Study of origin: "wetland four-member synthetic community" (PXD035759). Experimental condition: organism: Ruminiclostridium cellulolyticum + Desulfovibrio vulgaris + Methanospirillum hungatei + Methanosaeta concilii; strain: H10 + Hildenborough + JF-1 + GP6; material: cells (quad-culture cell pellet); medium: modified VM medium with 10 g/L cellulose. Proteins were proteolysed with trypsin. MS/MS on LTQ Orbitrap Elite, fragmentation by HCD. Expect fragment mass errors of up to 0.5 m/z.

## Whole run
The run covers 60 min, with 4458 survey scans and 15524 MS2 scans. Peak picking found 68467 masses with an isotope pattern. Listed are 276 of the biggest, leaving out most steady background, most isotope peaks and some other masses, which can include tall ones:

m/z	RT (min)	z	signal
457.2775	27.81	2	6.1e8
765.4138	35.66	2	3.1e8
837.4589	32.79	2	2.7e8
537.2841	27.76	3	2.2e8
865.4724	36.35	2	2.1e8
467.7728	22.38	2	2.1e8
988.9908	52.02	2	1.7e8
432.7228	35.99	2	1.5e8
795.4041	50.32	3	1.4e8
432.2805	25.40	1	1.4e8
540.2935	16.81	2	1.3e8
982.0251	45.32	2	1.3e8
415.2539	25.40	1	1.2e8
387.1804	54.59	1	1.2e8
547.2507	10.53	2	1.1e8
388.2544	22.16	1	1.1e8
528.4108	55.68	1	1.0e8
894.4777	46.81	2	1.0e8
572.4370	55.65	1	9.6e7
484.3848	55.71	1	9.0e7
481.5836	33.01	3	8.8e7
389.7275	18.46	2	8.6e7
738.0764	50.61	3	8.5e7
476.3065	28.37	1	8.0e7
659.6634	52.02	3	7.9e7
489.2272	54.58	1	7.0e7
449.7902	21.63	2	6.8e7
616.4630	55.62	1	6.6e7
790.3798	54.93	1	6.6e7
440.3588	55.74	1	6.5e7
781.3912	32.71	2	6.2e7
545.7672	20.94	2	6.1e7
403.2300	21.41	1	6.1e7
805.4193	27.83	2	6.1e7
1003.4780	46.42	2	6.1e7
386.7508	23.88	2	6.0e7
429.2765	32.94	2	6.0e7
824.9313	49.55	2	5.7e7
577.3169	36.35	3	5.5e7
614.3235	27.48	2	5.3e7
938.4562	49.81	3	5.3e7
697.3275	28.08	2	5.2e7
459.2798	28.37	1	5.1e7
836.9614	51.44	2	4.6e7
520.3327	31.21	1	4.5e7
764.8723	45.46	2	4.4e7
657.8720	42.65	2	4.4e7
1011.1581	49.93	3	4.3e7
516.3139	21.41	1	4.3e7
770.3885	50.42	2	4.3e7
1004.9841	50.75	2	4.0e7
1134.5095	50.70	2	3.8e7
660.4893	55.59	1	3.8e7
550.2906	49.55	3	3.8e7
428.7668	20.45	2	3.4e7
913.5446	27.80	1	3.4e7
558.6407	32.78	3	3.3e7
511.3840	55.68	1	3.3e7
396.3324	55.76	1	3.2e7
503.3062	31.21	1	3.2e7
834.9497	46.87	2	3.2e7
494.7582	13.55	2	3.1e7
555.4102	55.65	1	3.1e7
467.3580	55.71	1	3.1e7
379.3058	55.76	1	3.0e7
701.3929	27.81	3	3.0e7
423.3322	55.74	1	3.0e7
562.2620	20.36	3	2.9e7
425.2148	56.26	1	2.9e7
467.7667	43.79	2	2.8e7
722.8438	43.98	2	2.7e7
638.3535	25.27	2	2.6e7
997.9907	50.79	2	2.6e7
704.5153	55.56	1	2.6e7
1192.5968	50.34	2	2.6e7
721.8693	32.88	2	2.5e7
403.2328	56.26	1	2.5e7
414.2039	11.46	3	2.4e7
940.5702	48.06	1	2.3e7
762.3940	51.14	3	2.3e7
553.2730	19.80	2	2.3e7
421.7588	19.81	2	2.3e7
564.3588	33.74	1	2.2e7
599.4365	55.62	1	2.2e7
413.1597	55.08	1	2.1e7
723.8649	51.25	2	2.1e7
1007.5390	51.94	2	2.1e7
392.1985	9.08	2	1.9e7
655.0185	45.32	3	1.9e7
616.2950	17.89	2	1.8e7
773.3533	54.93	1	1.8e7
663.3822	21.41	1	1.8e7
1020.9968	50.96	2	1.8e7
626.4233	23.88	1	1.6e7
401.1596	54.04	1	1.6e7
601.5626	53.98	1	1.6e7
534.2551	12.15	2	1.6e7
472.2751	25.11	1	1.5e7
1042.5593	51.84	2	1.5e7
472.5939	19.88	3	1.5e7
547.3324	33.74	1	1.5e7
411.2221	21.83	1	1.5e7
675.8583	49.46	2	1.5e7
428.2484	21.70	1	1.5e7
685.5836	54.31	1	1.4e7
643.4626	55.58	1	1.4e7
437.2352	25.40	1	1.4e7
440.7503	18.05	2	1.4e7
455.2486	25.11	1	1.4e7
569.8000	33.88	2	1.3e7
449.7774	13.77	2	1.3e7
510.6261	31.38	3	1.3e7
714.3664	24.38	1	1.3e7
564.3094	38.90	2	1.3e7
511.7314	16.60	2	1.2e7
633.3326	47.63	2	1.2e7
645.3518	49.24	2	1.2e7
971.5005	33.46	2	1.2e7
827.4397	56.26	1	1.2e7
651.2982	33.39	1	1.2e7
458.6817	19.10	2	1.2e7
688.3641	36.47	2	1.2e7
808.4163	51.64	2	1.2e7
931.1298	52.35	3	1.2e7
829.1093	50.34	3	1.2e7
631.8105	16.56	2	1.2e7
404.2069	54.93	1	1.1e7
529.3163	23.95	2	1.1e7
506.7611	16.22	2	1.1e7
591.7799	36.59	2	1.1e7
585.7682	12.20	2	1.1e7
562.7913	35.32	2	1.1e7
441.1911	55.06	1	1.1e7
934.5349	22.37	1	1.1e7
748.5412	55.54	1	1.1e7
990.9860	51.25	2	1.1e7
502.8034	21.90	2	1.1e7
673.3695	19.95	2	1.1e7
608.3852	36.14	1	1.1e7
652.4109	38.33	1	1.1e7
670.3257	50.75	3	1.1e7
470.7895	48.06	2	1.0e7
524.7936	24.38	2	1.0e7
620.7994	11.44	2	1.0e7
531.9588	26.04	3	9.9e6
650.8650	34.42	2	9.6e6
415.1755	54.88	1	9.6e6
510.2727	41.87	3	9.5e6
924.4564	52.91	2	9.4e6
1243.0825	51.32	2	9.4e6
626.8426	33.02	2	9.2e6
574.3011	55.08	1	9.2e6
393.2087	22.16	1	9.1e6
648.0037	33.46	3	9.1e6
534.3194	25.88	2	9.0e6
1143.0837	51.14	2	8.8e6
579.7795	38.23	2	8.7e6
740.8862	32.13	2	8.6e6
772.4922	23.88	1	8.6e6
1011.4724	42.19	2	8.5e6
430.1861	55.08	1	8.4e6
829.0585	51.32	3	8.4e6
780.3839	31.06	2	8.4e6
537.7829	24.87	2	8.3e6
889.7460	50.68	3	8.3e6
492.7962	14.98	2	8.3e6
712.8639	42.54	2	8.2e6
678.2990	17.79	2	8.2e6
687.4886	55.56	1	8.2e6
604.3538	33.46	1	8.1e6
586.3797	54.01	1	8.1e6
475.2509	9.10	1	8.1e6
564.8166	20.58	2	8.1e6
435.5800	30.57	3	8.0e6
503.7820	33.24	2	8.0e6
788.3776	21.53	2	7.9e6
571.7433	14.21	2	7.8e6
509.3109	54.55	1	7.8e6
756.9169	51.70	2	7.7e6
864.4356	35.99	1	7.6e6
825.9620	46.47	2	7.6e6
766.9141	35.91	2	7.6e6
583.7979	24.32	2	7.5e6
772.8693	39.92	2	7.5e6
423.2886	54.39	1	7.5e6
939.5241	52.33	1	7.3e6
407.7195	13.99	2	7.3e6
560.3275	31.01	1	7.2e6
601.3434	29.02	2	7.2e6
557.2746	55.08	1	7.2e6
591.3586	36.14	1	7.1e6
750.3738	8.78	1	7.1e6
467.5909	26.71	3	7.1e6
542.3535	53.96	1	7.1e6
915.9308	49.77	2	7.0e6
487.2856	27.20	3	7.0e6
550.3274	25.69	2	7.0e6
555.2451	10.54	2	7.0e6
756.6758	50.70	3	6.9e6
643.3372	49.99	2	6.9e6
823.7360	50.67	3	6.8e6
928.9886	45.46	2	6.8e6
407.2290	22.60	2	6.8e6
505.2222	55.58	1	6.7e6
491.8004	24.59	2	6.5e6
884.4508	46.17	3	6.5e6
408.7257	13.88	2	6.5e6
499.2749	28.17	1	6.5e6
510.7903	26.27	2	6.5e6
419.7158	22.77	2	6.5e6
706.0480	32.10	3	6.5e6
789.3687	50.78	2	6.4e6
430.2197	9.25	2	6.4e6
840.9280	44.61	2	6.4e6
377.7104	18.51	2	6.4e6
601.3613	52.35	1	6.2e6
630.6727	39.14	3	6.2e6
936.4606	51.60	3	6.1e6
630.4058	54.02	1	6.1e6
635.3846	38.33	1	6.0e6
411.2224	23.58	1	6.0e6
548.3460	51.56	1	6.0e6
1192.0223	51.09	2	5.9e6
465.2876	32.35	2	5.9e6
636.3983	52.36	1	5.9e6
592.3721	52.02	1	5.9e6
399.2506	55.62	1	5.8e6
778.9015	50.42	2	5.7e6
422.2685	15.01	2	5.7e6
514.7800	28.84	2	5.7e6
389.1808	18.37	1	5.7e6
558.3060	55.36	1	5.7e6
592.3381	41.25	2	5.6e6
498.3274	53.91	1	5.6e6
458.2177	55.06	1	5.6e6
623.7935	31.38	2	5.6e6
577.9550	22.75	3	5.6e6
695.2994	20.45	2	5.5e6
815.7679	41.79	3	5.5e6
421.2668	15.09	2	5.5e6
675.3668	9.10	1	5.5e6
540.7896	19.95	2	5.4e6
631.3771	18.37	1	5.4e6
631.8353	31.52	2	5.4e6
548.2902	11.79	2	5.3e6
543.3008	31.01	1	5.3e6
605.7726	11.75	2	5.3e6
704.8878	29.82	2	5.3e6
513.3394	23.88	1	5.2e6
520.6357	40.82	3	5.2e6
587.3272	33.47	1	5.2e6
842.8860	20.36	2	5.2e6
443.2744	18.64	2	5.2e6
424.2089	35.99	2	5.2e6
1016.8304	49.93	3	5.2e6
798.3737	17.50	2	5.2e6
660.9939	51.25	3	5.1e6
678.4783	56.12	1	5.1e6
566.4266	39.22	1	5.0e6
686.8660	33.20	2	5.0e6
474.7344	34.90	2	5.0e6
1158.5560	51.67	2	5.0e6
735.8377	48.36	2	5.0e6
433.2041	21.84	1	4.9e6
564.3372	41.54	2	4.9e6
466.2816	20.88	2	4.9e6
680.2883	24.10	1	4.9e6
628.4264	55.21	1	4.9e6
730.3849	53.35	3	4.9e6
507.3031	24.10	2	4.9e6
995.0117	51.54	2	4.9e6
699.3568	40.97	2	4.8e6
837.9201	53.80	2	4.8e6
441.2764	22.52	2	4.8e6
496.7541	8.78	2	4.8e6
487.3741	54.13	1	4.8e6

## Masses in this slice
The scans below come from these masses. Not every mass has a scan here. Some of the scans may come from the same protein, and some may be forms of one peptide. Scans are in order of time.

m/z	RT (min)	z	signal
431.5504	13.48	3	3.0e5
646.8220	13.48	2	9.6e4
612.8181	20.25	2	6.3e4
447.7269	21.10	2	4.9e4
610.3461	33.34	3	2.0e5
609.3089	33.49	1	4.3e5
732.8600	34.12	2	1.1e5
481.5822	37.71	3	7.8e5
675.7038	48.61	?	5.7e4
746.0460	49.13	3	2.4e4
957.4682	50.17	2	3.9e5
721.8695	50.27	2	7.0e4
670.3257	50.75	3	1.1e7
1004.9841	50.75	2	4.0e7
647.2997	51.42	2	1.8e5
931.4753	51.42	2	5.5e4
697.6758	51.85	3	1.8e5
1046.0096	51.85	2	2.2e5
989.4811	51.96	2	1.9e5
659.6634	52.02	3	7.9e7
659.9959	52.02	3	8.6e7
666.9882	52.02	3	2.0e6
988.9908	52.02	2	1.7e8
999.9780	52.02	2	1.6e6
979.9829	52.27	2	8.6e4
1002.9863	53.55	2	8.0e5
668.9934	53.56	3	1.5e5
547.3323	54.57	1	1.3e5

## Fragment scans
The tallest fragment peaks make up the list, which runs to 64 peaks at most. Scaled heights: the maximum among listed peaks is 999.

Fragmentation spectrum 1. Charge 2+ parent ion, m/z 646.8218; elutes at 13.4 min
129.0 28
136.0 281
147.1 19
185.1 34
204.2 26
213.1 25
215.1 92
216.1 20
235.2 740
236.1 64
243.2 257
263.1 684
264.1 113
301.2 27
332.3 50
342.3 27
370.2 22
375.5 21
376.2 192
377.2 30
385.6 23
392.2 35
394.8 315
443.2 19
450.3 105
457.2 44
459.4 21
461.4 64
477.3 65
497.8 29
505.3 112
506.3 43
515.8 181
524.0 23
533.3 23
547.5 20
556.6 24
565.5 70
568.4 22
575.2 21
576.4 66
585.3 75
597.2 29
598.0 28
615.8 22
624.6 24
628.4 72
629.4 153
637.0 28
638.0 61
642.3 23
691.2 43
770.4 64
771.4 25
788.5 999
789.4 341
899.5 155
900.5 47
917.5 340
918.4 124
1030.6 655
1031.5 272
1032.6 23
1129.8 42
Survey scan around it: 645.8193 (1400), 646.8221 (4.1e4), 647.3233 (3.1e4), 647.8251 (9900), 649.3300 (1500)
Ions assigned: 147.1 y1; 204.2 y2; 235.2 a2; 263.1 b2; 332.3 y3; 376.2 b3; 377.2 b3 iso1; 394.8 y7^2; 450.3 y8-H2O^2; 459.4 y8^2; 461.4 y4; 477.3 a4; 505.3 b4; 506.3 b4 iso1; 515.8 y9^2; 576.4 y5; 638.0 prec-H2O^2; 770.4 y7-H2O; 788.5 y7; 789.4 y7 iso1; 899.5 y8-H2O; 917.5 y8; 918.4 y8 iso1; 1030.6 y9; 1031.5 y9 iso1
Likeliest peptide: YVIEPN[Deamidated]DEKGK, high, 98%

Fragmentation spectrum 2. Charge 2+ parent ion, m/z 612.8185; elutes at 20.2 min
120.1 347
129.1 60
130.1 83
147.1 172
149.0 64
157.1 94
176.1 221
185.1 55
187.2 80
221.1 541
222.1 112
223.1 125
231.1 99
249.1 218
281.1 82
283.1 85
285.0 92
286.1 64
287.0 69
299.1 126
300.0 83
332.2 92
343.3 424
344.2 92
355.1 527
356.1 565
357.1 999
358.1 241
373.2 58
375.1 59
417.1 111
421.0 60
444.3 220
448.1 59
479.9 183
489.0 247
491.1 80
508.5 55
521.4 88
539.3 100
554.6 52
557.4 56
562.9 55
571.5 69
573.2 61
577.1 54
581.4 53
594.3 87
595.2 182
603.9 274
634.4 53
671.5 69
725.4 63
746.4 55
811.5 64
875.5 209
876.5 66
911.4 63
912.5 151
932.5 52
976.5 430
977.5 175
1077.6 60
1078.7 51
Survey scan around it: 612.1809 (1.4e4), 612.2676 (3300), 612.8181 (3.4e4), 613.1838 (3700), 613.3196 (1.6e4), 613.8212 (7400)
Ions assigned: 129.1 y1-H2O; 130.1 y1-NH3; 147.1 y1; 221.1 a2; 231.1 b2-H2O; 249.1 b2; 332.2 b3-H2O; 343.3 y3; 444.3 y4; 479.9 y9-H2O^2; 489.0 y9^2; 539.3 y10^2 or y5-H2O; 557.4 y5; 603.9 prec-H2O^2; 671.5 y6; 875.5 y8; 876.5 y8 iso1; 976.5 y9; 977.5 y9 iso1; 1077.6 y10; 1078.7 y10 iso1
Likeliest peptide: FTTGM[Oxidation]NITPVK, high, 99%

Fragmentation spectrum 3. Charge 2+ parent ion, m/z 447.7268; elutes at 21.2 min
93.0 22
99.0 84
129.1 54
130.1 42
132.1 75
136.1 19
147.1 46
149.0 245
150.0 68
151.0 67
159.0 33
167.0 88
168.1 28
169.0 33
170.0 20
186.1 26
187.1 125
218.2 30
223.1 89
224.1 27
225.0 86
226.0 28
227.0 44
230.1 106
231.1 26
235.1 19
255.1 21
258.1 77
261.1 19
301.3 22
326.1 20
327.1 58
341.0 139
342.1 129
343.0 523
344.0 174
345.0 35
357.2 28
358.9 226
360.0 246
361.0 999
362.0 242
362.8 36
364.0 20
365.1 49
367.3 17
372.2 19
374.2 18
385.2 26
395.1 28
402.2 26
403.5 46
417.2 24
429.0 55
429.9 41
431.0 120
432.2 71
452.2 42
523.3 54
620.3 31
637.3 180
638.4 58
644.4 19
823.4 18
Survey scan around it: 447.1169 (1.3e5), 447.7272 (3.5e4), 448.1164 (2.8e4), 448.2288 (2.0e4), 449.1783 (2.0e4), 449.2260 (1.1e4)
Ions assigned: 129.1 y1-H2O; 147.1 y1; 159.0 imm(W); 218.2 y2; 230.1 a2; 258.1 b2; 365.1 y3; 372.2 b3; 452.2 y4; 523.3 y5; 620.3 y6-NH3; 637.3 y6; 638.4 y6 iso1
Likeliest peptide: AWNASFAK, fairly high, 90%

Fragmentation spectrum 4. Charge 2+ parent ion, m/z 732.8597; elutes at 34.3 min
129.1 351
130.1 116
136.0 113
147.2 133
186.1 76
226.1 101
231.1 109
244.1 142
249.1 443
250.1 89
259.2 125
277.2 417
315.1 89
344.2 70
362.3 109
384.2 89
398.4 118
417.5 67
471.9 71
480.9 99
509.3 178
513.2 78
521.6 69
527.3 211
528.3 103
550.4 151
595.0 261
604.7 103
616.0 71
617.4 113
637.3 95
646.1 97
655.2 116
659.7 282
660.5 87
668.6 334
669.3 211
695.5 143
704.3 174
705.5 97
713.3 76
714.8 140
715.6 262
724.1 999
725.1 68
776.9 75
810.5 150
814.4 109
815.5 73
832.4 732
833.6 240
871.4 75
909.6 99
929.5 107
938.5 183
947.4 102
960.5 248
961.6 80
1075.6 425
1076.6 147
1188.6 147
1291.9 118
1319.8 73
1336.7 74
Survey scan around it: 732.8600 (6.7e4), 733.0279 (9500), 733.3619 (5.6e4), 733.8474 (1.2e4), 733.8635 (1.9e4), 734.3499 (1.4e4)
Ions assigned: 129.1 y1-H2O; 147.2 y1; 249.1 a2; 259.2 b2-H2O; 277.2 b2; 344.2 y3-H2O; 362.3 y3 or a3; 509.3 y4 or b4-H2O; 527.3 b4; 595.0 y10^2; 637.3 b5-H2O; 655.2 b5; 668.6 y11^2; 713.3 y6; 724.1 prec-H2O^2; 810.5 y7; 938.5 y8 or b8-H2O; 1075.6 y9; 1076.6 y9 iso1; 1188.6 y10
Likeliest peptide: EFIDKPGFFSQK plus a sodium ion in place of a proton (+21.982 Da), site not determined, fairly high, 90%

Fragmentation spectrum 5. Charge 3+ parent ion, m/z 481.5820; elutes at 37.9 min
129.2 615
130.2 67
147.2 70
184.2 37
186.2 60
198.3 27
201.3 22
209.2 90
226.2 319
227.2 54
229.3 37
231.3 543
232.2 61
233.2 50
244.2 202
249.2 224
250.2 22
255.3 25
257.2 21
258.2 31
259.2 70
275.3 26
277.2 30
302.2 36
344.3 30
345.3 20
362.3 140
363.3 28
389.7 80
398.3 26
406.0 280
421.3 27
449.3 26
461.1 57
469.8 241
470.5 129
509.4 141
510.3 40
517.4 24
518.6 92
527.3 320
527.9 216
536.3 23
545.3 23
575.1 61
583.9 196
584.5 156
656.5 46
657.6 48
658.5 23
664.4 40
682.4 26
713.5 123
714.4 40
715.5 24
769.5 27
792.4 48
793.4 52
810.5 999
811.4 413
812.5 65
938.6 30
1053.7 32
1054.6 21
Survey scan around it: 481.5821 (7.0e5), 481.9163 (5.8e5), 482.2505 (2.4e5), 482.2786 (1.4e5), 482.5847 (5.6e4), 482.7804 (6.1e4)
Against scan 4, the neutral mass is about 21.98 Da lighter. Shared peaks include that scan's b2, y1, y6 and y7. Moved by the same mass, divided by the ion's charge: scan 4's y9 to 1053.7, y10^2 to 583.9, y11^2 to 657.6.
Ions assigned: 129.2 y1-H2O; 147.2 y1; 249.2 a2; 255.3 y4^2; 258.2 y2-NH3; 259.2 b2-H2O; 275.3 y2; 277.2 b2; 344.3 y3-H2O; 362.3 y3; 363.3 y3 iso1; 406.0 y7^2; 469.8 y8^2; 509.4 y4; 510.3 y4 iso1; 518.6 y9-H2O^2; 527.3 y9^2; 583.9 y10^2; 656.5 y5; 657.6 y11^2; 713.5 y6; 714.4 y6 iso1; 769.5 b7-H2O; 792.4 y7-H2O; 793.4 y7-NH3; 810.5 y7; 811.4 y7 iso1; 938.6 y8; 1053.7 y9; 1054.6 y9 iso1
Likeliest peptide: EFIDKPGFFSQK, high, 99%

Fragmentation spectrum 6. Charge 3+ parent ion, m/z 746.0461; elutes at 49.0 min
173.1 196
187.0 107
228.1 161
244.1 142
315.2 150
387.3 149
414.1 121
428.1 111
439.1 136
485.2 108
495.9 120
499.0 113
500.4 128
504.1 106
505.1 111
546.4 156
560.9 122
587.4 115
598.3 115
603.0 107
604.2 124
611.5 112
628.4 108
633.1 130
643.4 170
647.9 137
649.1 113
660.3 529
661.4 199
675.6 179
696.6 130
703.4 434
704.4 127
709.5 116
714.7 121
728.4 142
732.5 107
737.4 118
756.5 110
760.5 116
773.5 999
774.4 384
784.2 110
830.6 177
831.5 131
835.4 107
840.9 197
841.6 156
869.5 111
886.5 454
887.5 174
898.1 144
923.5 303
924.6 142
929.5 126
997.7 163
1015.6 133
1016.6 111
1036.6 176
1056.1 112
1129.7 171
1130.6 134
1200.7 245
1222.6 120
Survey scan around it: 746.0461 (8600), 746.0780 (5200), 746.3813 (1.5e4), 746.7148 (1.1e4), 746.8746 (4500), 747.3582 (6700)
Ions assigned: 228.1 b2 or y2-H2O; 315.2 a3; 387.3 y7^2; 485.2 b5; 546.4 y5; 603.0 b11-H2O^2; 660.3 y6; 661.4 y6 iso1; 703.4 b6; 704.4 b6 iso1; 732.5 b13^2 or a7; 760.5 b7; 773.5 y7; 774.4 y7 iso1; 869.5 y8-NH3; 886.5 y8; 887.5 y8 iso1; 923.5 b8; 924.6 b8 iso1; 1036.6 b9; 1129.7 y10; 1130.6 y10 iso1; 1200.7 y11; 1222.6 b11
Likeliest peptide: VKDAAW[Dioxidation]GYIADQILNENGVK, fairly high, 90%

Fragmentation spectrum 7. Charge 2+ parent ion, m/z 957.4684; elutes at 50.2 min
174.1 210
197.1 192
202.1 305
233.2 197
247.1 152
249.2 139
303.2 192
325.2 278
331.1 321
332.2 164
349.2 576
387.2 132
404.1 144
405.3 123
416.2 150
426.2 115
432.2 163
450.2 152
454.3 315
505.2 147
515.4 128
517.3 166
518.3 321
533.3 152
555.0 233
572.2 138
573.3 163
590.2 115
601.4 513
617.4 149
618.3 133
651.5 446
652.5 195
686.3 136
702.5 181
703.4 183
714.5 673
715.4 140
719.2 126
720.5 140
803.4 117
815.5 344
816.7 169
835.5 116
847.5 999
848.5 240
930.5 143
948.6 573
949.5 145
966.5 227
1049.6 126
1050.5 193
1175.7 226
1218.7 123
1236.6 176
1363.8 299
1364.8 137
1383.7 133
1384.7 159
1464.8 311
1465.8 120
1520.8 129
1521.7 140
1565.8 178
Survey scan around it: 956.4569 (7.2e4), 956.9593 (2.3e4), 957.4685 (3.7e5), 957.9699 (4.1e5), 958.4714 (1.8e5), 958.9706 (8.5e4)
Ions assigned: 174.1 a2; 202.1 b2; 247.1 y2; 331.1 b3-H2O; 349.2 b3; 432.2 b4-H2O; 450.2 b4; 505.2 y4-H2O; 533.3 b5-H2O; 590.2 b6-H2O; 651.5 y5; 652.5 y5 iso1; 847.5 y7; 848.5 y7 iso1; 930.5 y8-H2O; 966.5 b9; 1049.6 b10-H2O; 1050.5 b10-NH3; 1175.7 y10; 1363.8 y12; 1364.8 y12 iso1; 1464.8 y13; 1465.8 y13 iso1; 1520.8 b14; 1521.7 b14 iso1; 1565.8 y14
Likeliest peptide: NSFTTGMNITPVKEFID, high, 99%

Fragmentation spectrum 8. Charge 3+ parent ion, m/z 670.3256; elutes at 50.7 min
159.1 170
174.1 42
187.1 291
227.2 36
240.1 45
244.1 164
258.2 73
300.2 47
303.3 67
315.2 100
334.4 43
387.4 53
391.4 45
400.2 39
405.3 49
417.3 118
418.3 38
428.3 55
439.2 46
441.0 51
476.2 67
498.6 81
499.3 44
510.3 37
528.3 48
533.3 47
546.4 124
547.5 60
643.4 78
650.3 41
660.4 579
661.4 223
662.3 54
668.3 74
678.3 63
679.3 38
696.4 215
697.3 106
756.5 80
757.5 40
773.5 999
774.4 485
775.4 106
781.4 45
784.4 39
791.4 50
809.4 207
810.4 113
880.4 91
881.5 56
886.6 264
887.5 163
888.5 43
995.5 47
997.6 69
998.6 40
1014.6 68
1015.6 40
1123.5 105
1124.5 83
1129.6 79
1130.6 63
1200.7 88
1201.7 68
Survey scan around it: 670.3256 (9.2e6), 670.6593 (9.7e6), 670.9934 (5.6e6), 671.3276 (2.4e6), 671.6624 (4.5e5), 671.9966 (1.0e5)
Compared with scan 6, this peptide measures about 227.16 Da lighter. The peaks in common include that scan's y5, y6, y7, y7^2, y8, y10 and y11. Shifted by that mass: that scan's b5 to 258.2 (b3 here), b6 to 476.2 (b4 here), b7 to 533.3 (b5 here), b8 to 696.4 (b6 here), b9 to 809.4 (b7 here).
Ions assigned: 159.1 a2; 187.1 b2; 240.1 b3-H2O; 258.2 b3; 303.3 y3; 387.4 y7^2; 400.2 y4-NH3; 417.3 y4; 418.3 y4 iso1; 476.2 b4; 498.6 b9^2 or y9-H2O^2; 528.3 y5-H2O; 533.3 b5; 546.4 y5; 547.5 y5 iso1; 643.4 y6-NH3; 660.4 y6; 661.4 y6 iso1; 668.3 a6; 678.3 b6-H2O; 696.4 b6; 697.3 b6 iso1; 756.5 y7-NH3; 757.5 y7-NH3 iso1; 773.5 y7; 774.4 y7 iso1; 781.4 a7; 791.4 b7-H2O; 809.4 b7; 810.4 b7 iso1; 880.4 b8; 881.5 b8 iso1; 886.6 y8; 887.5 y8 iso1; 995.5 b9; 997.6 y9-NH3; 998.6 y9-NH3 iso1; 1014.6 y9; 1015.6 y9 iso1; 1123.5 b10; 1124.5 b10 iso1; 1129.6 y10; 1130.6 y10 iso1; 1200.7 y11; 1201.7 y11 iso1
Likeliest peptide: DAAW[Dioxidation]GYIADQILNENGVK, fairly high, 90%

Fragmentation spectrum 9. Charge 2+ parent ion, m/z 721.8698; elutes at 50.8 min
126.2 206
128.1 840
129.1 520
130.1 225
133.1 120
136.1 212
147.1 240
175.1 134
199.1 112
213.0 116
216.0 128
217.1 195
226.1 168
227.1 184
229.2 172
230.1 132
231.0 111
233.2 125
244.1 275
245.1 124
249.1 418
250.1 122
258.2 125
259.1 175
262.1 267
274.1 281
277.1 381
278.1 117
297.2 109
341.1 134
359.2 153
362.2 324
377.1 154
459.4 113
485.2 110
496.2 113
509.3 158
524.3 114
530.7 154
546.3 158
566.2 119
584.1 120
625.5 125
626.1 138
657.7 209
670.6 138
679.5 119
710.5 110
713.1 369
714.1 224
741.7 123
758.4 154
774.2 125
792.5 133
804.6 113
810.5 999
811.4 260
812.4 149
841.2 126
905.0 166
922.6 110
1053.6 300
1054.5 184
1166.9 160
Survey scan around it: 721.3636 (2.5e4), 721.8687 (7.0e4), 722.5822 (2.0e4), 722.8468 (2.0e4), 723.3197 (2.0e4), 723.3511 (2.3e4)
Same neutral mass as scan 5, in a different charge state, but 13 min later. The peaks in common include that scan's b2, y1, y4, y7 and y9.
Ions assigned: 147.1 y1; 249.1 a2; 259.1 b2-H2O; 277.1 b2; 362.2 y3 or a3; 509.3 y4; 713.1 prec-H2O^2; 792.5 y7-H2O; 810.5 y7; 811.4 y7 iso1; 1053.6 y9; 1054.5 y9 iso1
Likeliest peptide: EFIDKPGFFSQK, high, 99%

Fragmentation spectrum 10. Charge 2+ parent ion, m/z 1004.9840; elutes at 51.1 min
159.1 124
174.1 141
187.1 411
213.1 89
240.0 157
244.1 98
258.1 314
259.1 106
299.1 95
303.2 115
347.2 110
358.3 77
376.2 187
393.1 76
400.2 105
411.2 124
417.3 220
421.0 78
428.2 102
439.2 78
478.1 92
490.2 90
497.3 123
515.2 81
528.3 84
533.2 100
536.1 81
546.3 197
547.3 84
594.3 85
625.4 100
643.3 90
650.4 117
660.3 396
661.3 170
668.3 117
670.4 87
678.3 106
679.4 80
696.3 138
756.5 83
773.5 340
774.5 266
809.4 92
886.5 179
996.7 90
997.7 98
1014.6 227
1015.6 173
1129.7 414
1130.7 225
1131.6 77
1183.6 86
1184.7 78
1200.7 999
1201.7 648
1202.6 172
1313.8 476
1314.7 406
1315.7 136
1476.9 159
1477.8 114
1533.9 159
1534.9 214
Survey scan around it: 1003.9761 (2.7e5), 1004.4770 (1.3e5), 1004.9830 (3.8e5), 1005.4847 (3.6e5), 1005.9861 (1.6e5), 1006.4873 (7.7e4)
The same neutral mass as scan 8, at another charge and at about the same time. Shared peaks include that scan's y4, y5, y6, y7, y8, y9, y10 and y11.
Ions assigned: 159.1 a2; 187.1 b2; 240.0 b3-H2O; 258.1 b3; 303.2 y3; 400.2 y4-NH3; 417.3 y4; 515.2 b5-H2O; 528.3 y5-H2O; 533.2 b5; 546.3 y5; 547.3 y5 iso1; 643.3 y6-NH3; 660.3 y6; 661.3 y6 iso1; 668.3 a6; 678.3 b6-H2O; 696.3 b6; 756.5 y7-NH3; 773.5 y7; 809.4 b7; 886.5 y8; 1014.6 y9; 1015.6 y9 iso1; 1129.7 y10; 1130.7 y10 iso1; 1200.7 y11; 1201.7 y11 iso1; 1313.8 y12; 1314.7 y12 iso1; 1476.9 y13; 1477.8 y13 iso1; 1533.9 y14
Likeliest peptide: DAAW[Dioxidation]GYIADQILNENGVK, fairly high, 90%

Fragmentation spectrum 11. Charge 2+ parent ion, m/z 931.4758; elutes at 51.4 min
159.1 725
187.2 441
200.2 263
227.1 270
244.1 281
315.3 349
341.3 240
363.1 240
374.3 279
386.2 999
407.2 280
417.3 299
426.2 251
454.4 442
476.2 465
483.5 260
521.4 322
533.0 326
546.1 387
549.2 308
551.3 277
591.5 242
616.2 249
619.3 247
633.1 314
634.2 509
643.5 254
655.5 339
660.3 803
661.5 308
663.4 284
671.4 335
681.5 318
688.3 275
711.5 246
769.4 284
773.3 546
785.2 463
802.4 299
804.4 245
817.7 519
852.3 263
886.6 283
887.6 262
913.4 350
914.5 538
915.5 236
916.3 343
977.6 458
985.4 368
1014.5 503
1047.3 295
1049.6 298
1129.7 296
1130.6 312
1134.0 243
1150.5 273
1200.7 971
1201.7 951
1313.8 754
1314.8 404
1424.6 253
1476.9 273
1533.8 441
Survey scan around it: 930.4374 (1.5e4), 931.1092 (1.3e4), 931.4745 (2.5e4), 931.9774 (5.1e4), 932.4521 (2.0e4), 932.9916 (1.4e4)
Compared with scan 10, this peptide measures about 147.02 Da lighter. The peaks in common include scan 10's y7, y8, y9, y10, y11, y12, y13 and y14. Shifted by that mass: that scan's b5 to 386.2 (b4 here), b6 to 549.2 (b5 here).
Ions assigned: 159.1 imm(W); 386.2 b4; 417.3 y4; 546.1 y5; 549.2 b5; 660.3 y6; 661.5 y6 iso1; 773.3 y7; 886.6 y8; 1014.5 y9; 1129.7 y10; 1200.7 y11; 1313.8 y12; 1314.8 y12 iso1; 1476.9 y13; 1533.8 y14
Likeliest peptide: AAWGYIADQILNENGVK, high, 99%

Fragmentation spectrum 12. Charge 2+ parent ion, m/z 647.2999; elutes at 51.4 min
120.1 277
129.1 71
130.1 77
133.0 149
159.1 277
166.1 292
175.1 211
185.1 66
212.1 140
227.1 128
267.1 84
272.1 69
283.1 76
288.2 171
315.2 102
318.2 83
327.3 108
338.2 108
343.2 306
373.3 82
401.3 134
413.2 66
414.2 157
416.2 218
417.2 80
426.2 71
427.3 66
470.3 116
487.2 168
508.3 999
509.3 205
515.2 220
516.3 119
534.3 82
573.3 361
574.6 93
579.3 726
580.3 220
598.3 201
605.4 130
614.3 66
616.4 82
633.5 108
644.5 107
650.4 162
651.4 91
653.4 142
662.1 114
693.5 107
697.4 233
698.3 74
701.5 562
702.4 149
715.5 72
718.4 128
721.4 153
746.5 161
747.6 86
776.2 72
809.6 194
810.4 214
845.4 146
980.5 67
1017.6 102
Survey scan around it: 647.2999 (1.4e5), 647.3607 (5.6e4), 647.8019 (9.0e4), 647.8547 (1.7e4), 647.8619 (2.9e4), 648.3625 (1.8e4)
Ions assigned: 120.1 imm(F); 159.1 imm(W); 166.1 y1; 416.2 b4; 417.2 b4 iso1; 487.2 a5; 508.3 y5; 509.3 y5 iso1; 515.2 b5; 579.3 y6; 580.3 y6 iso1; 598.3 b6-H2O; 616.4 b6; 697.4 b7-H2O; 698.3 b7-H2O iso1; 715.5 b7; 980.5 b11-NH3
Likeliest peptide: GDWGVTVAPGGMF, high, 99%

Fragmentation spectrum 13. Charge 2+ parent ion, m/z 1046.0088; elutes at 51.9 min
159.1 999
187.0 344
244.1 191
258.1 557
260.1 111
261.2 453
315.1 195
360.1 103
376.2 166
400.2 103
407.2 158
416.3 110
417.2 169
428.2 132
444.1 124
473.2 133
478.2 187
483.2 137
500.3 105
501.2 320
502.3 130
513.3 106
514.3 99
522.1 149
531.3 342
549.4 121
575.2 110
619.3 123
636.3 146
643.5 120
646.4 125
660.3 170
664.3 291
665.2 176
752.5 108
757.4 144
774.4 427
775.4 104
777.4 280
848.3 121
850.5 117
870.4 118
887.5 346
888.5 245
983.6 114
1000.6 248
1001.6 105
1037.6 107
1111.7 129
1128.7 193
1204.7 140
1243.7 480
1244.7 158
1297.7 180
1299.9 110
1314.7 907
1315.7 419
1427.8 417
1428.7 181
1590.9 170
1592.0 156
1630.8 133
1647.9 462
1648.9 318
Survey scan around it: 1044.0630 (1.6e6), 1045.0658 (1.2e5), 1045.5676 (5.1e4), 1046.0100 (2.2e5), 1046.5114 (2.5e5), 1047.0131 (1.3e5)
Ions assigned: 187.0 b2; 244.1 y2-NH3; 258.1 b3; 261.2 y2; 400.2 y4-NH3; 416.3 a4; 417.2 y4; 444.1 b4; 473.2 a5; 483.2 b5-H2O; 501.2 b5; 502.3 b5 iso1; 513.3 y5-H2O; 531.3 y5; 636.3 a6; 646.4 b6-H2O; 660.3 y6; 664.3 b6; 757.4 y7-NH3; 774.4 y7; 775.4 y7 iso1; 777.4 b7; 848.3 b8; 870.4 y8-NH3; 887.5 y8; 888.5 y8 iso1; 983.6 y9-NH3; 1000.6 y9; 1001.6 y9 iso1; 1111.7 y10-NH3; 1128.7 y10; 1204.7 b11; 1243.7 y11; 1244.7 y11 iso1; 1297.7 y12-NH3; 1314.7 y12; 1315.7 y12 iso1; 1427.8 y13; 1428.7 y13 iso1; 1590.9 y14; 1592.0 y14 iso1; 1630.8 y15-NH3; 1647.9 y15; 1648.9 y15 iso1
Likeliest peptide: DAAWGYIADQILNENGVKN, high, 99%

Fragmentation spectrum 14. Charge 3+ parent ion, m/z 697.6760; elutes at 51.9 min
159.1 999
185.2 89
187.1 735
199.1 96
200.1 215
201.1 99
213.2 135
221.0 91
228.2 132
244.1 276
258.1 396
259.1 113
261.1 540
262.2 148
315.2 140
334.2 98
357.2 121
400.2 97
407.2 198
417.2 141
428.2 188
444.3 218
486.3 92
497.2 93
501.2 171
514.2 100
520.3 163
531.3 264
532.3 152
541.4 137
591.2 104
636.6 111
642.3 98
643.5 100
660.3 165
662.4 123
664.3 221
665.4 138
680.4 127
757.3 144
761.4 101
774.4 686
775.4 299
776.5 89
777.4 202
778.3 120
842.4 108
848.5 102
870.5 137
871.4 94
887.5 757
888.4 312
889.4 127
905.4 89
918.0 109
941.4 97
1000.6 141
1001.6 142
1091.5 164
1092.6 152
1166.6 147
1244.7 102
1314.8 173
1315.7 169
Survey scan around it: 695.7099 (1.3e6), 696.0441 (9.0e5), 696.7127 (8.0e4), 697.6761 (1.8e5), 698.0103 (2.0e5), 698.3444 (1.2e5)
Same neutral mass as scan 13, in a different charge state and at about the same time. Shared peaks include that scan's y2, y4, y5, y6, y7, y8, y9 and y12.
Ions assigned: 187.1 b2; 244.1 y2-NH3; 258.1 b3; 261.1 y2; 400.2 y4-NH3; 417.2 y4; 444.3 b4; 501.2 b5; 531.3 y5; 642.3 y6-H2O; 660.3 y6; 664.3 b6; 757.3 y7-NH3; 774.4 y7; 775.4 y7 iso1; 777.4 b7; 778.3 b7 iso1; 848.5 b8; 870.5 y8-NH3; 871.4 y8-NH3 iso1; 887.5 y8; 888.4 y8 iso1; 1000.6 y9; 1091.5 b10; 1314.8 y12; 1315.7 y12 iso1
Likeliest peptide: DAAWGYIADQILNENGVKN, high, 99%

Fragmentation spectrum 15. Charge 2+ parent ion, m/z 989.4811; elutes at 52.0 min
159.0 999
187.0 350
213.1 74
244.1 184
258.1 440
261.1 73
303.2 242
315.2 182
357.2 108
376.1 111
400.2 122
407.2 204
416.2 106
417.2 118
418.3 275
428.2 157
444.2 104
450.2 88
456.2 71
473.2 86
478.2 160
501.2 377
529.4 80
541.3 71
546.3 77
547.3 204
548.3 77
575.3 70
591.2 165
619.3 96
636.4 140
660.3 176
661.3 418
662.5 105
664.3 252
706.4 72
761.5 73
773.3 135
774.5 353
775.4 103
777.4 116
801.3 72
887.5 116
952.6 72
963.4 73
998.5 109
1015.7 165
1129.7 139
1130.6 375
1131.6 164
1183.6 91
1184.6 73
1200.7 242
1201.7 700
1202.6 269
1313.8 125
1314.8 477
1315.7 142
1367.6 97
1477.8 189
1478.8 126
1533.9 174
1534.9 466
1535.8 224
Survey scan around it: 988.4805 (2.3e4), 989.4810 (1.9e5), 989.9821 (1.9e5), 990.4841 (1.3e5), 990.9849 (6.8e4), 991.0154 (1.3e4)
Against scan 10, the neutral mass is about 31.01 Da lighter. The peaks in common include scan 10's b2, b3 and y3.
Ions assigned: 187.0 b2; 258.1 b3; 303.2 y3; 400.2 y4-H2O; 416.2 a4; 418.3 y4; 444.2 b4; 473.2 a5; 501.2 b5; 529.4 y5-H2O; 547.3 y5; 548.3 y5 iso1; 636.4 a6; 661.3 y6; 662.5 y6 iso1; 664.3 b6; 774.5 y7; 775.4 y7 iso1; 777.4 b7; 887.5 y8; 963.4 b9; 998.5 y9-NH3; 1015.7 y9; 1130.6 y10; 1131.6 y10 iso1; 1183.6 y11-H2O; 1201.7 y11; 1202.6 y11 iso1; 1314.8 y12; 1315.7 y12 iso1; 1477.8 y13; 1478.8 y13 iso1; 1534.9 y14; 1535.8 y14 iso1
Likeliest peptide: DAAWGYIADQILNEN[Deamidated]GVK, high, 98%

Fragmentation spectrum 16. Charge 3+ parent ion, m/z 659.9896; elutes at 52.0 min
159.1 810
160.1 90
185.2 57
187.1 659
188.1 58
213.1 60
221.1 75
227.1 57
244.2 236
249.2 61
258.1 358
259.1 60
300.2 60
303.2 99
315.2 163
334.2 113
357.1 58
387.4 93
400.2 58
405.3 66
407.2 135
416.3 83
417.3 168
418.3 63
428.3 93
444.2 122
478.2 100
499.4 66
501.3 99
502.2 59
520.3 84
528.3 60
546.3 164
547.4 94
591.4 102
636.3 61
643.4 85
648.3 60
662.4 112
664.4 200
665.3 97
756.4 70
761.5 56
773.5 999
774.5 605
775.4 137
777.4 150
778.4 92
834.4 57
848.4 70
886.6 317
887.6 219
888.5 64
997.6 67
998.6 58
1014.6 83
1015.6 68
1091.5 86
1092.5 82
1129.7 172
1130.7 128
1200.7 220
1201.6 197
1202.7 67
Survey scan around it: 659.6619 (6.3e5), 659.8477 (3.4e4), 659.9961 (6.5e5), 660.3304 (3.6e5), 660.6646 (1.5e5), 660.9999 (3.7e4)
Ions assigned: 159.1 imm(W); 187.1 b2; 258.1 b3; 303.2 y3; 387.4 y7^2; 400.2 y4-NH3; 416.3 a4; 417.3 y4; 418.3 y4 iso1; 444.2 b4; 499.4 y9-H2O^2; 501.3 b5; 528.3 y5-H2O; 546.3 y5; 636.3 a6; 643.4 y6-NH3; 664.4 b6; 665.3 b6 iso1; 756.4 y7-NH3; 773.5 y7; 774.5 y7 iso1; 777.4 b7; 778.4 b7 iso1; 848.4 b8; 886.6 y8; 887.6 y8 iso1; 997.6 y9-H2O
Likeliest peptide: DAAWGYIADQ[Deamidated]ILNENGVK, low, 40%; alternatively DAAWGYIADQILN[Deamidated]ENGVK, low, 40%; alternatively DAAWGYIADQILNEN[Deamidated]GVK, very low, 10%
The fragments leave the site open.

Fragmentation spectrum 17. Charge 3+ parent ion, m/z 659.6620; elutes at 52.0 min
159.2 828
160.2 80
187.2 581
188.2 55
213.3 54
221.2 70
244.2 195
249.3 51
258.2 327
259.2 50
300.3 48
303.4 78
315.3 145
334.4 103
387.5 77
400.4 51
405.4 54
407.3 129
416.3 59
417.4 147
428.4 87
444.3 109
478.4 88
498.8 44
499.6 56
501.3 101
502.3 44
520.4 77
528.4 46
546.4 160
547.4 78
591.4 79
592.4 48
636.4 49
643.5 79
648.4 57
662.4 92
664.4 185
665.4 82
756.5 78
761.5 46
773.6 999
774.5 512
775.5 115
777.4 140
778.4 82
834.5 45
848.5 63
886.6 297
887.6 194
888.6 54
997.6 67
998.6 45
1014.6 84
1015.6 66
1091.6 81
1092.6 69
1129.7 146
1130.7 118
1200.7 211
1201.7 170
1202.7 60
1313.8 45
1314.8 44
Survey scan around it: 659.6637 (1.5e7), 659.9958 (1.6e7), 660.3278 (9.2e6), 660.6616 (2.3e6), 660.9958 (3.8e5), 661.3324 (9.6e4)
Compared with scan 15, this peptide measures about 0.98 Da lighter. Recurring here: scan 15's b2, b3, b4, b5, b6, b7 and y3.
Ions assigned: 159.2 imm(W); 187.2 b2; 258.2 b3; 303.4 y3; 387.5 y7^2; 400.4 y4-NH3; 416.3 a4; 417.4 y4; 444.3 b4; 501.3 b5; 502.3 b5 iso1; 528.4 y5-H2O; 546.4 y5; 547.4 y5 iso1; 636.4 a6; 643.5 y6-NH3; 648.4 y12-H2O^2; 664.4 b6; 665.4 b6 iso1; 756.5 y7-NH3; 773.6 y7; 774.5 y7 iso1; 777.4 b7; 778.4 b7 iso1; 848.5 b8; 886.6 y8; 887.6 y8 iso1; 997.6 y9-NH3; 998.6 y9-NH3 iso1; 1014.6 y9; 1015.6 y9 iso1; 1091.6 b10; 1092.6 b10 iso1; 1129.7 y10; 1130.7 y10 iso1; 1200.7 y11; 1201.7 y11 iso1; 1313.8 y12; 1314.8 y12 iso1
Likeliest peptide: DAAWGYIADQILNENGVK, high, 99%

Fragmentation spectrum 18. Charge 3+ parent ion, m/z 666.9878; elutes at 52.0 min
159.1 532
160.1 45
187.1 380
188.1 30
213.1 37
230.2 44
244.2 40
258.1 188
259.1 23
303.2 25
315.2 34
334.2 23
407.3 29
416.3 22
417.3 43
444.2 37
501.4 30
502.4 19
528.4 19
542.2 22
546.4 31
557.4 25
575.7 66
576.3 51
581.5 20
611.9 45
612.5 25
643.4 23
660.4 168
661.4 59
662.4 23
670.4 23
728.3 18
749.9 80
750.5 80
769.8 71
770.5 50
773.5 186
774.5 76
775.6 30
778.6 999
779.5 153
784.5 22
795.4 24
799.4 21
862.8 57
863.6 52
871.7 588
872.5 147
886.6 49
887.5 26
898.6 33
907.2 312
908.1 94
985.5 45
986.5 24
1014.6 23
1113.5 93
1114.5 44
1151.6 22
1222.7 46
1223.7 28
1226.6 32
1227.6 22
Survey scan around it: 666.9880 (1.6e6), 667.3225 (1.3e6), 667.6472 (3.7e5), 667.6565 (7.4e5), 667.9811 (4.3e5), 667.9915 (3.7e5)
Relative to scan 17, this peptide measures about 21.98 Da heavier. The peaks in common include that scan's b3, b4, y3, y4, y5, y7, y8 and y9. Shifted by that mass: scan 17's b10 to 1113.5, y10 to 1151.6, y11 to 1222.7.
Ions assigned: 159.1 imm(W); 187.1 b2; 230.2 a3; 258.1 b3; 303.2 y3; 416.3 a4; 417.3 y4; 444.2 b4; 546.4 y5; 557.4 b10^2; 576.3 y10^2; 611.9 y11^2; 643.4 y6-NH3; 660.4 y6; 661.4 y6 iso1; 670.4 b12^2; 749.9 y13^2; 773.5 y7; 774.5 y7 iso1; 778.6 y14^2; 871.7 y15^2; 886.6 y8; 887.5 y8 iso1; 907.2 y16^2; 985.5 b9; 986.5 b9 iso1; 1014.6 y9; 1113.5 b10; 1114.5 b10 iso1; 1151.6 y10; 1222.7 y11; 1223.7 y11 iso1; 1226.6 b11; 1227.6 b11 iso1
Likeliest peptide: DAAWGYIADQILNENGVK + a sodium ion in place of a proton (+21.982 Da) (site open), fairly high, 90%

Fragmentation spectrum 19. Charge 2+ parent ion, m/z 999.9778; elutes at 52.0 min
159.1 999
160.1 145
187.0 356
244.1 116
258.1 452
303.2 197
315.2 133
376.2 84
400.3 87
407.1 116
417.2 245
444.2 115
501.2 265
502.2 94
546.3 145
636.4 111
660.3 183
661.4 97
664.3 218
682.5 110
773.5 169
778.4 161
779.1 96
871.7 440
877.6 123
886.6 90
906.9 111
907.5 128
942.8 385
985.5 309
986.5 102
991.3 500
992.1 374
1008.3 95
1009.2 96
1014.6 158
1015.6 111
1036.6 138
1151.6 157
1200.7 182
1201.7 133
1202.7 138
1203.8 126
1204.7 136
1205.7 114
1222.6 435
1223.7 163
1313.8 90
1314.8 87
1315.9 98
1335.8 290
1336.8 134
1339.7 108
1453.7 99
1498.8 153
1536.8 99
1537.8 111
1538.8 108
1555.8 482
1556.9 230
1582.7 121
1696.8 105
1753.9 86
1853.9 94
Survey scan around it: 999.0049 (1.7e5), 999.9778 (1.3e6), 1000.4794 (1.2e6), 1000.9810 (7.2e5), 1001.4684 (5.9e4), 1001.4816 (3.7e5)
Same neutral mass as scan 18, in a different charge state and at about the same time. The peaks in common include scan 18's y6, y7, y8, y9, y10, y11, y14^2 and y15^2.
Ions assigned: 187.0 b2; 258.1 b3; 303.2 y3; 400.3 y4-NH3; 417.2 y4; 444.2 b4; 501.2 b5; 502.2 b5 iso1; 546.3 y5; 636.4 a6; 660.3 y6; 661.4 y6 iso1; 664.3 b6; 773.5 y7; 778.4 y14^2; 871.7 y15^2; 886.6 y8; 942.8 y17^2; 985.5 b9; 986.5 b9 iso1; 991.3 prec-H2O^2; 1014.6 y9; 1015.6 y9 iso1; 1151.6 y10; 1204.7 y11-H2O; 1222.6 y11; 1223.7 y11 iso1; 1335.8 y12; 1336.8 y12 iso1; 1339.7 b12; 1453.7 b13; 1498.8 y13; 1537.8 y14-H2O; 1555.8 y14; 1556.9 y14 iso1; 1582.7 b14; 1696.8 b15; 1753.9 b16
Likeliest peptide: DAAWGYIADQILNENGVK + a sodium ion in place of a proton (+21.982 Da) (site open), fairly high, 90%

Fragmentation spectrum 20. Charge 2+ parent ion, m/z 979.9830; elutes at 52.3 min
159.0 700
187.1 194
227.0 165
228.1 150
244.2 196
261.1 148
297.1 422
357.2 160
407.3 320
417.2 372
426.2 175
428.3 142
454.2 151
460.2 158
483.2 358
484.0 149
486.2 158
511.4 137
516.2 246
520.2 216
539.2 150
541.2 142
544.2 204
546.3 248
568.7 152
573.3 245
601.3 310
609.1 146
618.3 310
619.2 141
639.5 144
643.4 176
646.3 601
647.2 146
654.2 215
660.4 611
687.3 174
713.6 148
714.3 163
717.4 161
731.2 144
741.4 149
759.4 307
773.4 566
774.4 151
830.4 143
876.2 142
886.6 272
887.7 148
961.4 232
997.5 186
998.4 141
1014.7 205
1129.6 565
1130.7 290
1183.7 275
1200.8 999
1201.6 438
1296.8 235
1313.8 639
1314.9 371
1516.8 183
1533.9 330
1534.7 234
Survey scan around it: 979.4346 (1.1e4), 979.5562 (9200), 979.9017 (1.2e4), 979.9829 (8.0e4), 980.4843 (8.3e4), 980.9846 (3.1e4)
Compared with scan 17, this peptide measures about 18.01 Da lighter. Shared peaks include scan 17's y4, y5, y7, y8, y9, y10, y11 and y12. Moved by the same mass: scan 17's b4 to 426.2, b5 to 483.2, b6 to 646.3, b7 to 759.4, b8 to 830.4.
Ions assigned: 159.0 imm(W); 417.2 y4; 426.2 b4; 483.2 b5; 484.0 b5 iso1; 546.3 y5; 618.3 a6; 643.4 y6-NH3; 646.3 b6; 647.2 b6 iso1; 660.4 y6; 741.4 b7-H2O; 759.4 b7; 773.4 y7; 774.4 y7 iso1; 830.4 b8; 886.6 y8; 887.7 y8 iso1; 997.5 y9-NH3; 998.4 y9-NH3 iso1; 1014.7 y9; 1129.6 y10; 1130.7 y10 iso1; 1183.7 y11-NH3; 1200.8 y11; 1201.6 y11 iso1; 1313.8 y12; 1314.9 y12 iso1; 1516.8 y14-NH3; 1533.9 y14
Likeliest peptide: D[Dehydrated]AAWGYIADQILNENGVK, low, 60%

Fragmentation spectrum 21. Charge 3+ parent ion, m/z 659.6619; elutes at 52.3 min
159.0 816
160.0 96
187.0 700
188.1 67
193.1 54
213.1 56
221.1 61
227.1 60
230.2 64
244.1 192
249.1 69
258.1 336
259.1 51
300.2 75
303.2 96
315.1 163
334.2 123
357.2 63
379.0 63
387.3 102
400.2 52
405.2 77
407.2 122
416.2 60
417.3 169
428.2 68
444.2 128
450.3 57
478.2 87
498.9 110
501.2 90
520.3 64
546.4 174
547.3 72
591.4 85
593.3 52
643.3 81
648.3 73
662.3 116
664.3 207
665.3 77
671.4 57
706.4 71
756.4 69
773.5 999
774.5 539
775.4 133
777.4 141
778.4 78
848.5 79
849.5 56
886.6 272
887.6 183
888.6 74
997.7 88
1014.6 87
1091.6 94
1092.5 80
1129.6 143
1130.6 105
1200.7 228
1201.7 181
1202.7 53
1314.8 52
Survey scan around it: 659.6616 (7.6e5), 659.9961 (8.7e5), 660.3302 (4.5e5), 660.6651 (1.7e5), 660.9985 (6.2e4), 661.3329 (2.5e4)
The same precursor as scan 17 and at about the same time. Recurring here: scan 17's y4, y5, y7, y7^2, y8, y9, y10 and y11.
Ions assigned: 159.0 imm(W); 187.0 b2; 230.2 a3; 258.1 b3; 303.2 y3; 387.3 y7^2; 400.2 y4-NH3; 416.2 a4; 417.3 y4; 444.2 b4; 498.9 y9-H2O^2; 501.2 b5; 546.4 y5; 547.3 y5 iso1; 643.3 y6-NH3; 664.3 b6; 665.3 b6 iso1; 756.4 y7-NH3; 773.5 y7; 774.5 y7 iso1; 777.4 b7; 778.4 b7 iso1; 848.5 b8; 849.5 b8 iso1; 886.6 y8; 887.6 y8 iso1; 1014.6 y9; 1091.6 b10; 1092.5 b10 iso1; 1129.6 y10; 1130.6 y10 iso1; 1200.7 y11; 1201.7 y11 iso1
Likeliest peptide: DAAWGYIADQILNENGVK, high, 99%

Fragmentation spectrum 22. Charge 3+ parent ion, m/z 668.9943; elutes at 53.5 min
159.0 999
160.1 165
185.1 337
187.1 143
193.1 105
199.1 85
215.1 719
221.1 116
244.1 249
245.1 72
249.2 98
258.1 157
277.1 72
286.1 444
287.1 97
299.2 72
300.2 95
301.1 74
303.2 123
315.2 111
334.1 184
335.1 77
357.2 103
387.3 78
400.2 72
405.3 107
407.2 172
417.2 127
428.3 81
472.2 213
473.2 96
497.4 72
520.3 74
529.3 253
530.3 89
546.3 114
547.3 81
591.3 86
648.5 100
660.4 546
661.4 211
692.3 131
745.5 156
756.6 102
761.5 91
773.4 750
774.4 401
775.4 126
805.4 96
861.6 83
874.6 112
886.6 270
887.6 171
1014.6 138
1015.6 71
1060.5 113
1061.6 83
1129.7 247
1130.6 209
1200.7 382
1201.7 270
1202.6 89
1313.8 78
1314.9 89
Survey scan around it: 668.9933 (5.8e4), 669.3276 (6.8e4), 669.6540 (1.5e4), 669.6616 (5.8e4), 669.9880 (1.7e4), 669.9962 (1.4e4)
Relative to scan 17, the neutral mass is about 28.00 Da heavier. Recurring here: scan 17's y5, y7, y7^2, y8, y9, y10, y11 and y12. Shifted by that mass: that scan's b2 to 215.1, b3 to 286.1, b4 to 472.2, b5 to 529.3, b6 to 692.3.
Ions assigned: 159.0 imm(W); 187.1 a2; 215.1 b2; 258.1 a3; 286.1 b3; 303.2 y3; 387.3 y7^2; 400.2 y4-NH3; 417.2 y4; 472.2 b4; 529.3 b5; 530.3 b5 iso1; 546.3 y5; 648.5 y12-H2O^2; 660.4 y6; 661.4 y6 iso1; 692.3 b6; 773.4 y7; 774.4 y7 iso1; 805.4 b7; 886.6 y8; 887.6 y8 iso1; 1014.6 y9; 1015.6 y9 iso1; 1129.7 y10; 1130.6 y10 iso1; 1200.7 y11; 1201.7 y11 iso1; 1313.8 y12
Likeliest peptide: [Formyl]-DAAWGYIADQILNENGVK, fairly high, 85%

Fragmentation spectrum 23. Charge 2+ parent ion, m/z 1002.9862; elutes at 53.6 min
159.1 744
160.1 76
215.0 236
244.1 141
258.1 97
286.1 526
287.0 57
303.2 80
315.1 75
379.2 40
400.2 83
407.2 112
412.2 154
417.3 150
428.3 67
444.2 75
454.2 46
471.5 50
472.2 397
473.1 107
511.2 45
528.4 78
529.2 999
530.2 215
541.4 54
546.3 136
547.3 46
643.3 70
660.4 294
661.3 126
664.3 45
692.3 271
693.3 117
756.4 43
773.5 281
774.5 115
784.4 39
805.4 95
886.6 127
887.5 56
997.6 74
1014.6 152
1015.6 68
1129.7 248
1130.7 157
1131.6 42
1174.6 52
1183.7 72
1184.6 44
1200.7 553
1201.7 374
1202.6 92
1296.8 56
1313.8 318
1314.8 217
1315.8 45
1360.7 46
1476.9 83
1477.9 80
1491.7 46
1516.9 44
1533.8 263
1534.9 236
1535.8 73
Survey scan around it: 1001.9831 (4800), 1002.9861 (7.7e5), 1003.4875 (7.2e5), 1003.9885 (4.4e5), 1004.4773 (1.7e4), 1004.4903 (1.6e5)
Same neutral mass as scan 22, at another charge and at about the same time. Recurring here: that scan's y5, y6, y7, y8, y9, y10, y11 and y12.
Ions assigned: 159.1 imm(W); 215.0 b2; 258.1 a3; 286.1 b3; 303.2 y3; 400.2 y4-NH3; 417.3 y4; 444.2 a4; 454.2 b4-H2O; 472.2 b4; 473.1 b4 iso1; 511.2 b5-H2O; 528.4 y5-H2O; 529.2 b5; 530.2 b5 iso1; 546.3 y5; 547.3 y5 iso1; 643.3 y6-NH3; 660.4 y6; 661.3 y6 iso1; 664.3 a6; 692.3 b6; 693.3 b6 iso1; 756.4 y7-NH3; 773.5 y7; 774.5 y7 iso1; 805.4 b7; 886.6 y8; 887.5 y8 iso1; 997.6 y9-NH3; 1014.6 y9; 1015.6 y9 iso1; 1129.7 y10; 1130.7 y10 iso1; 1183.7 y11-NH3; 1184.6 y11-NH3 iso1; 1200.7 y11; 1201.7 y11 iso1; 1296.8 y12-NH3; 1313.8 y12; 1314.8 y12 iso1; 1476.9 y13; 1477.9 y13 iso1; 1516.9 y14-NH3; 1533.8 y14; 1534.9 y14 iso1
Likeliest peptide: [Formyl]-DAAWGYIADQILNENGVK, fairly high, 90%

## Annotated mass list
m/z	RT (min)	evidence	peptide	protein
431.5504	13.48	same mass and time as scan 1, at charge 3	YVIEPN[Deamidated]DEKGK	Extracellular solute-binding protein family 1 (B8I424)
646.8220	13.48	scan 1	YVIEPN[Deamidated]DEKGK	Extracellular solute-binding protein family 1 (B8I424)
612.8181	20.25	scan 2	FTTGM[Oxidation]NITPVK	Extracellular solute-binding protein family 1 (B8I424)
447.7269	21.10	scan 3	AWNASFAK	Extracellular solute-binding protein family 1 (B8I424)
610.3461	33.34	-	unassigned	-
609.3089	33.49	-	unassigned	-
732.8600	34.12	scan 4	EFIDKPGFFSQK and a sodium ion in place of a proton (+21.982 Da), position not fixed by the fragments	Extracellular solute-binding protein family 1 (B8I424)
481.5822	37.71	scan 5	EFIDKPGFFSQK	Extracellular solute-binding protein family 1 (B8I424)
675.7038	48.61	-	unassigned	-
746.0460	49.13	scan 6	VKDAAW[Dioxidation]GYIADQILNENGVK	Extracellular solute-binding protein family 1 (B8I424)
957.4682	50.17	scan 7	NSFTTGMNITPVKEFID	Extracellular solute-binding protein family 1 (B8I424)
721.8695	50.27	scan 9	EFIDKPGFFSQK	Extracellular solute-binding protein family 1 (B8I424)
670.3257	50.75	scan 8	DAAW[Dioxidation]GYIADQILNENGVK	Extracellular solute-binding protein family 1 (B8I424)
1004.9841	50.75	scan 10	DAAW[Dioxidation]GYIADQILNENGVK	Extracellular solute-binding protein family 1 (B8I424)
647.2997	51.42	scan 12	GDWGVTVAPGGMF	Extracellular solute-binding protein family 1 (B8I424)
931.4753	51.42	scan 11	AAWGYIADQILNENGVK	Extracellular solute-binding protein family 1 (B8I424)
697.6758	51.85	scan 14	DAAWGYIADQILNENGVKN	Extracellular solute-binding protein family 1 (B8I424)
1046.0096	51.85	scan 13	DAAWGYIADQILNENGVKN	Extracellular solute-binding protein family 1 (B8I424)
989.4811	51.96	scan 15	DAAWGYIADQILNEN[Deamidated]GVK	Extracellular solute-binding protein family 1 (B8I424)
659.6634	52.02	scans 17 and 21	DAAWGYIADQILNENGVK	Extracellular solute-binding protein family 1 (B8I424)
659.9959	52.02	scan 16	DAAWGYIADQ[Deamidated]ILNENGVK (site uncertain)	Extracellular solute-binding protein family 1 (B8I424)
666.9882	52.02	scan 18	DAAWGYIADQILNENGVK with a sodium ion in place of a proton (+21.982 Da); the site is not settled	Extracellular solute-binding protein family 1 (B8I424)
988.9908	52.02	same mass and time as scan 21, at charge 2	DAAWGYIADQILNENGVK	Extracellular solute-binding protein family 1 (B8I424)
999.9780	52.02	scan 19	DAAWGYIADQILNENGVK, carrying a sodium ion in place of a proton (+21.982 Da) at an undetermined site	Extracellular solute-binding protein family 1 (B8I424)
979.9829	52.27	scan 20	D[Dehydrated]AAWGYIADQILNENGVK (uncertain)	Extracellular solute-binding protein family 1 (B8I424), if the peptide is right
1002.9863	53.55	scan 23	[Formyl]-DAAWGYIADQILNENGVK	Extracellular solute-binding protein family 1 (B8I424)
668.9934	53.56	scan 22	[Formyl]-DAAWGYIADQILNENGVK	Extracellular solute-binding protein family 1 (B8I424)
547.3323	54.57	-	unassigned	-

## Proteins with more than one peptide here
- Scans 1, 2, 3, 4, 5, 6, 7, 8, 9, 10, 11, 12, 13, 14, 15, 16, 17, 18, 19, 21, 22 and 23: 10 peptides of Extracellular solute-binding protein family 1 (Ccel_2112, B8I424). These scans cover residues 277-284, 299-322 and 337-381 of its 449 residues. Scan 20 may belong here too.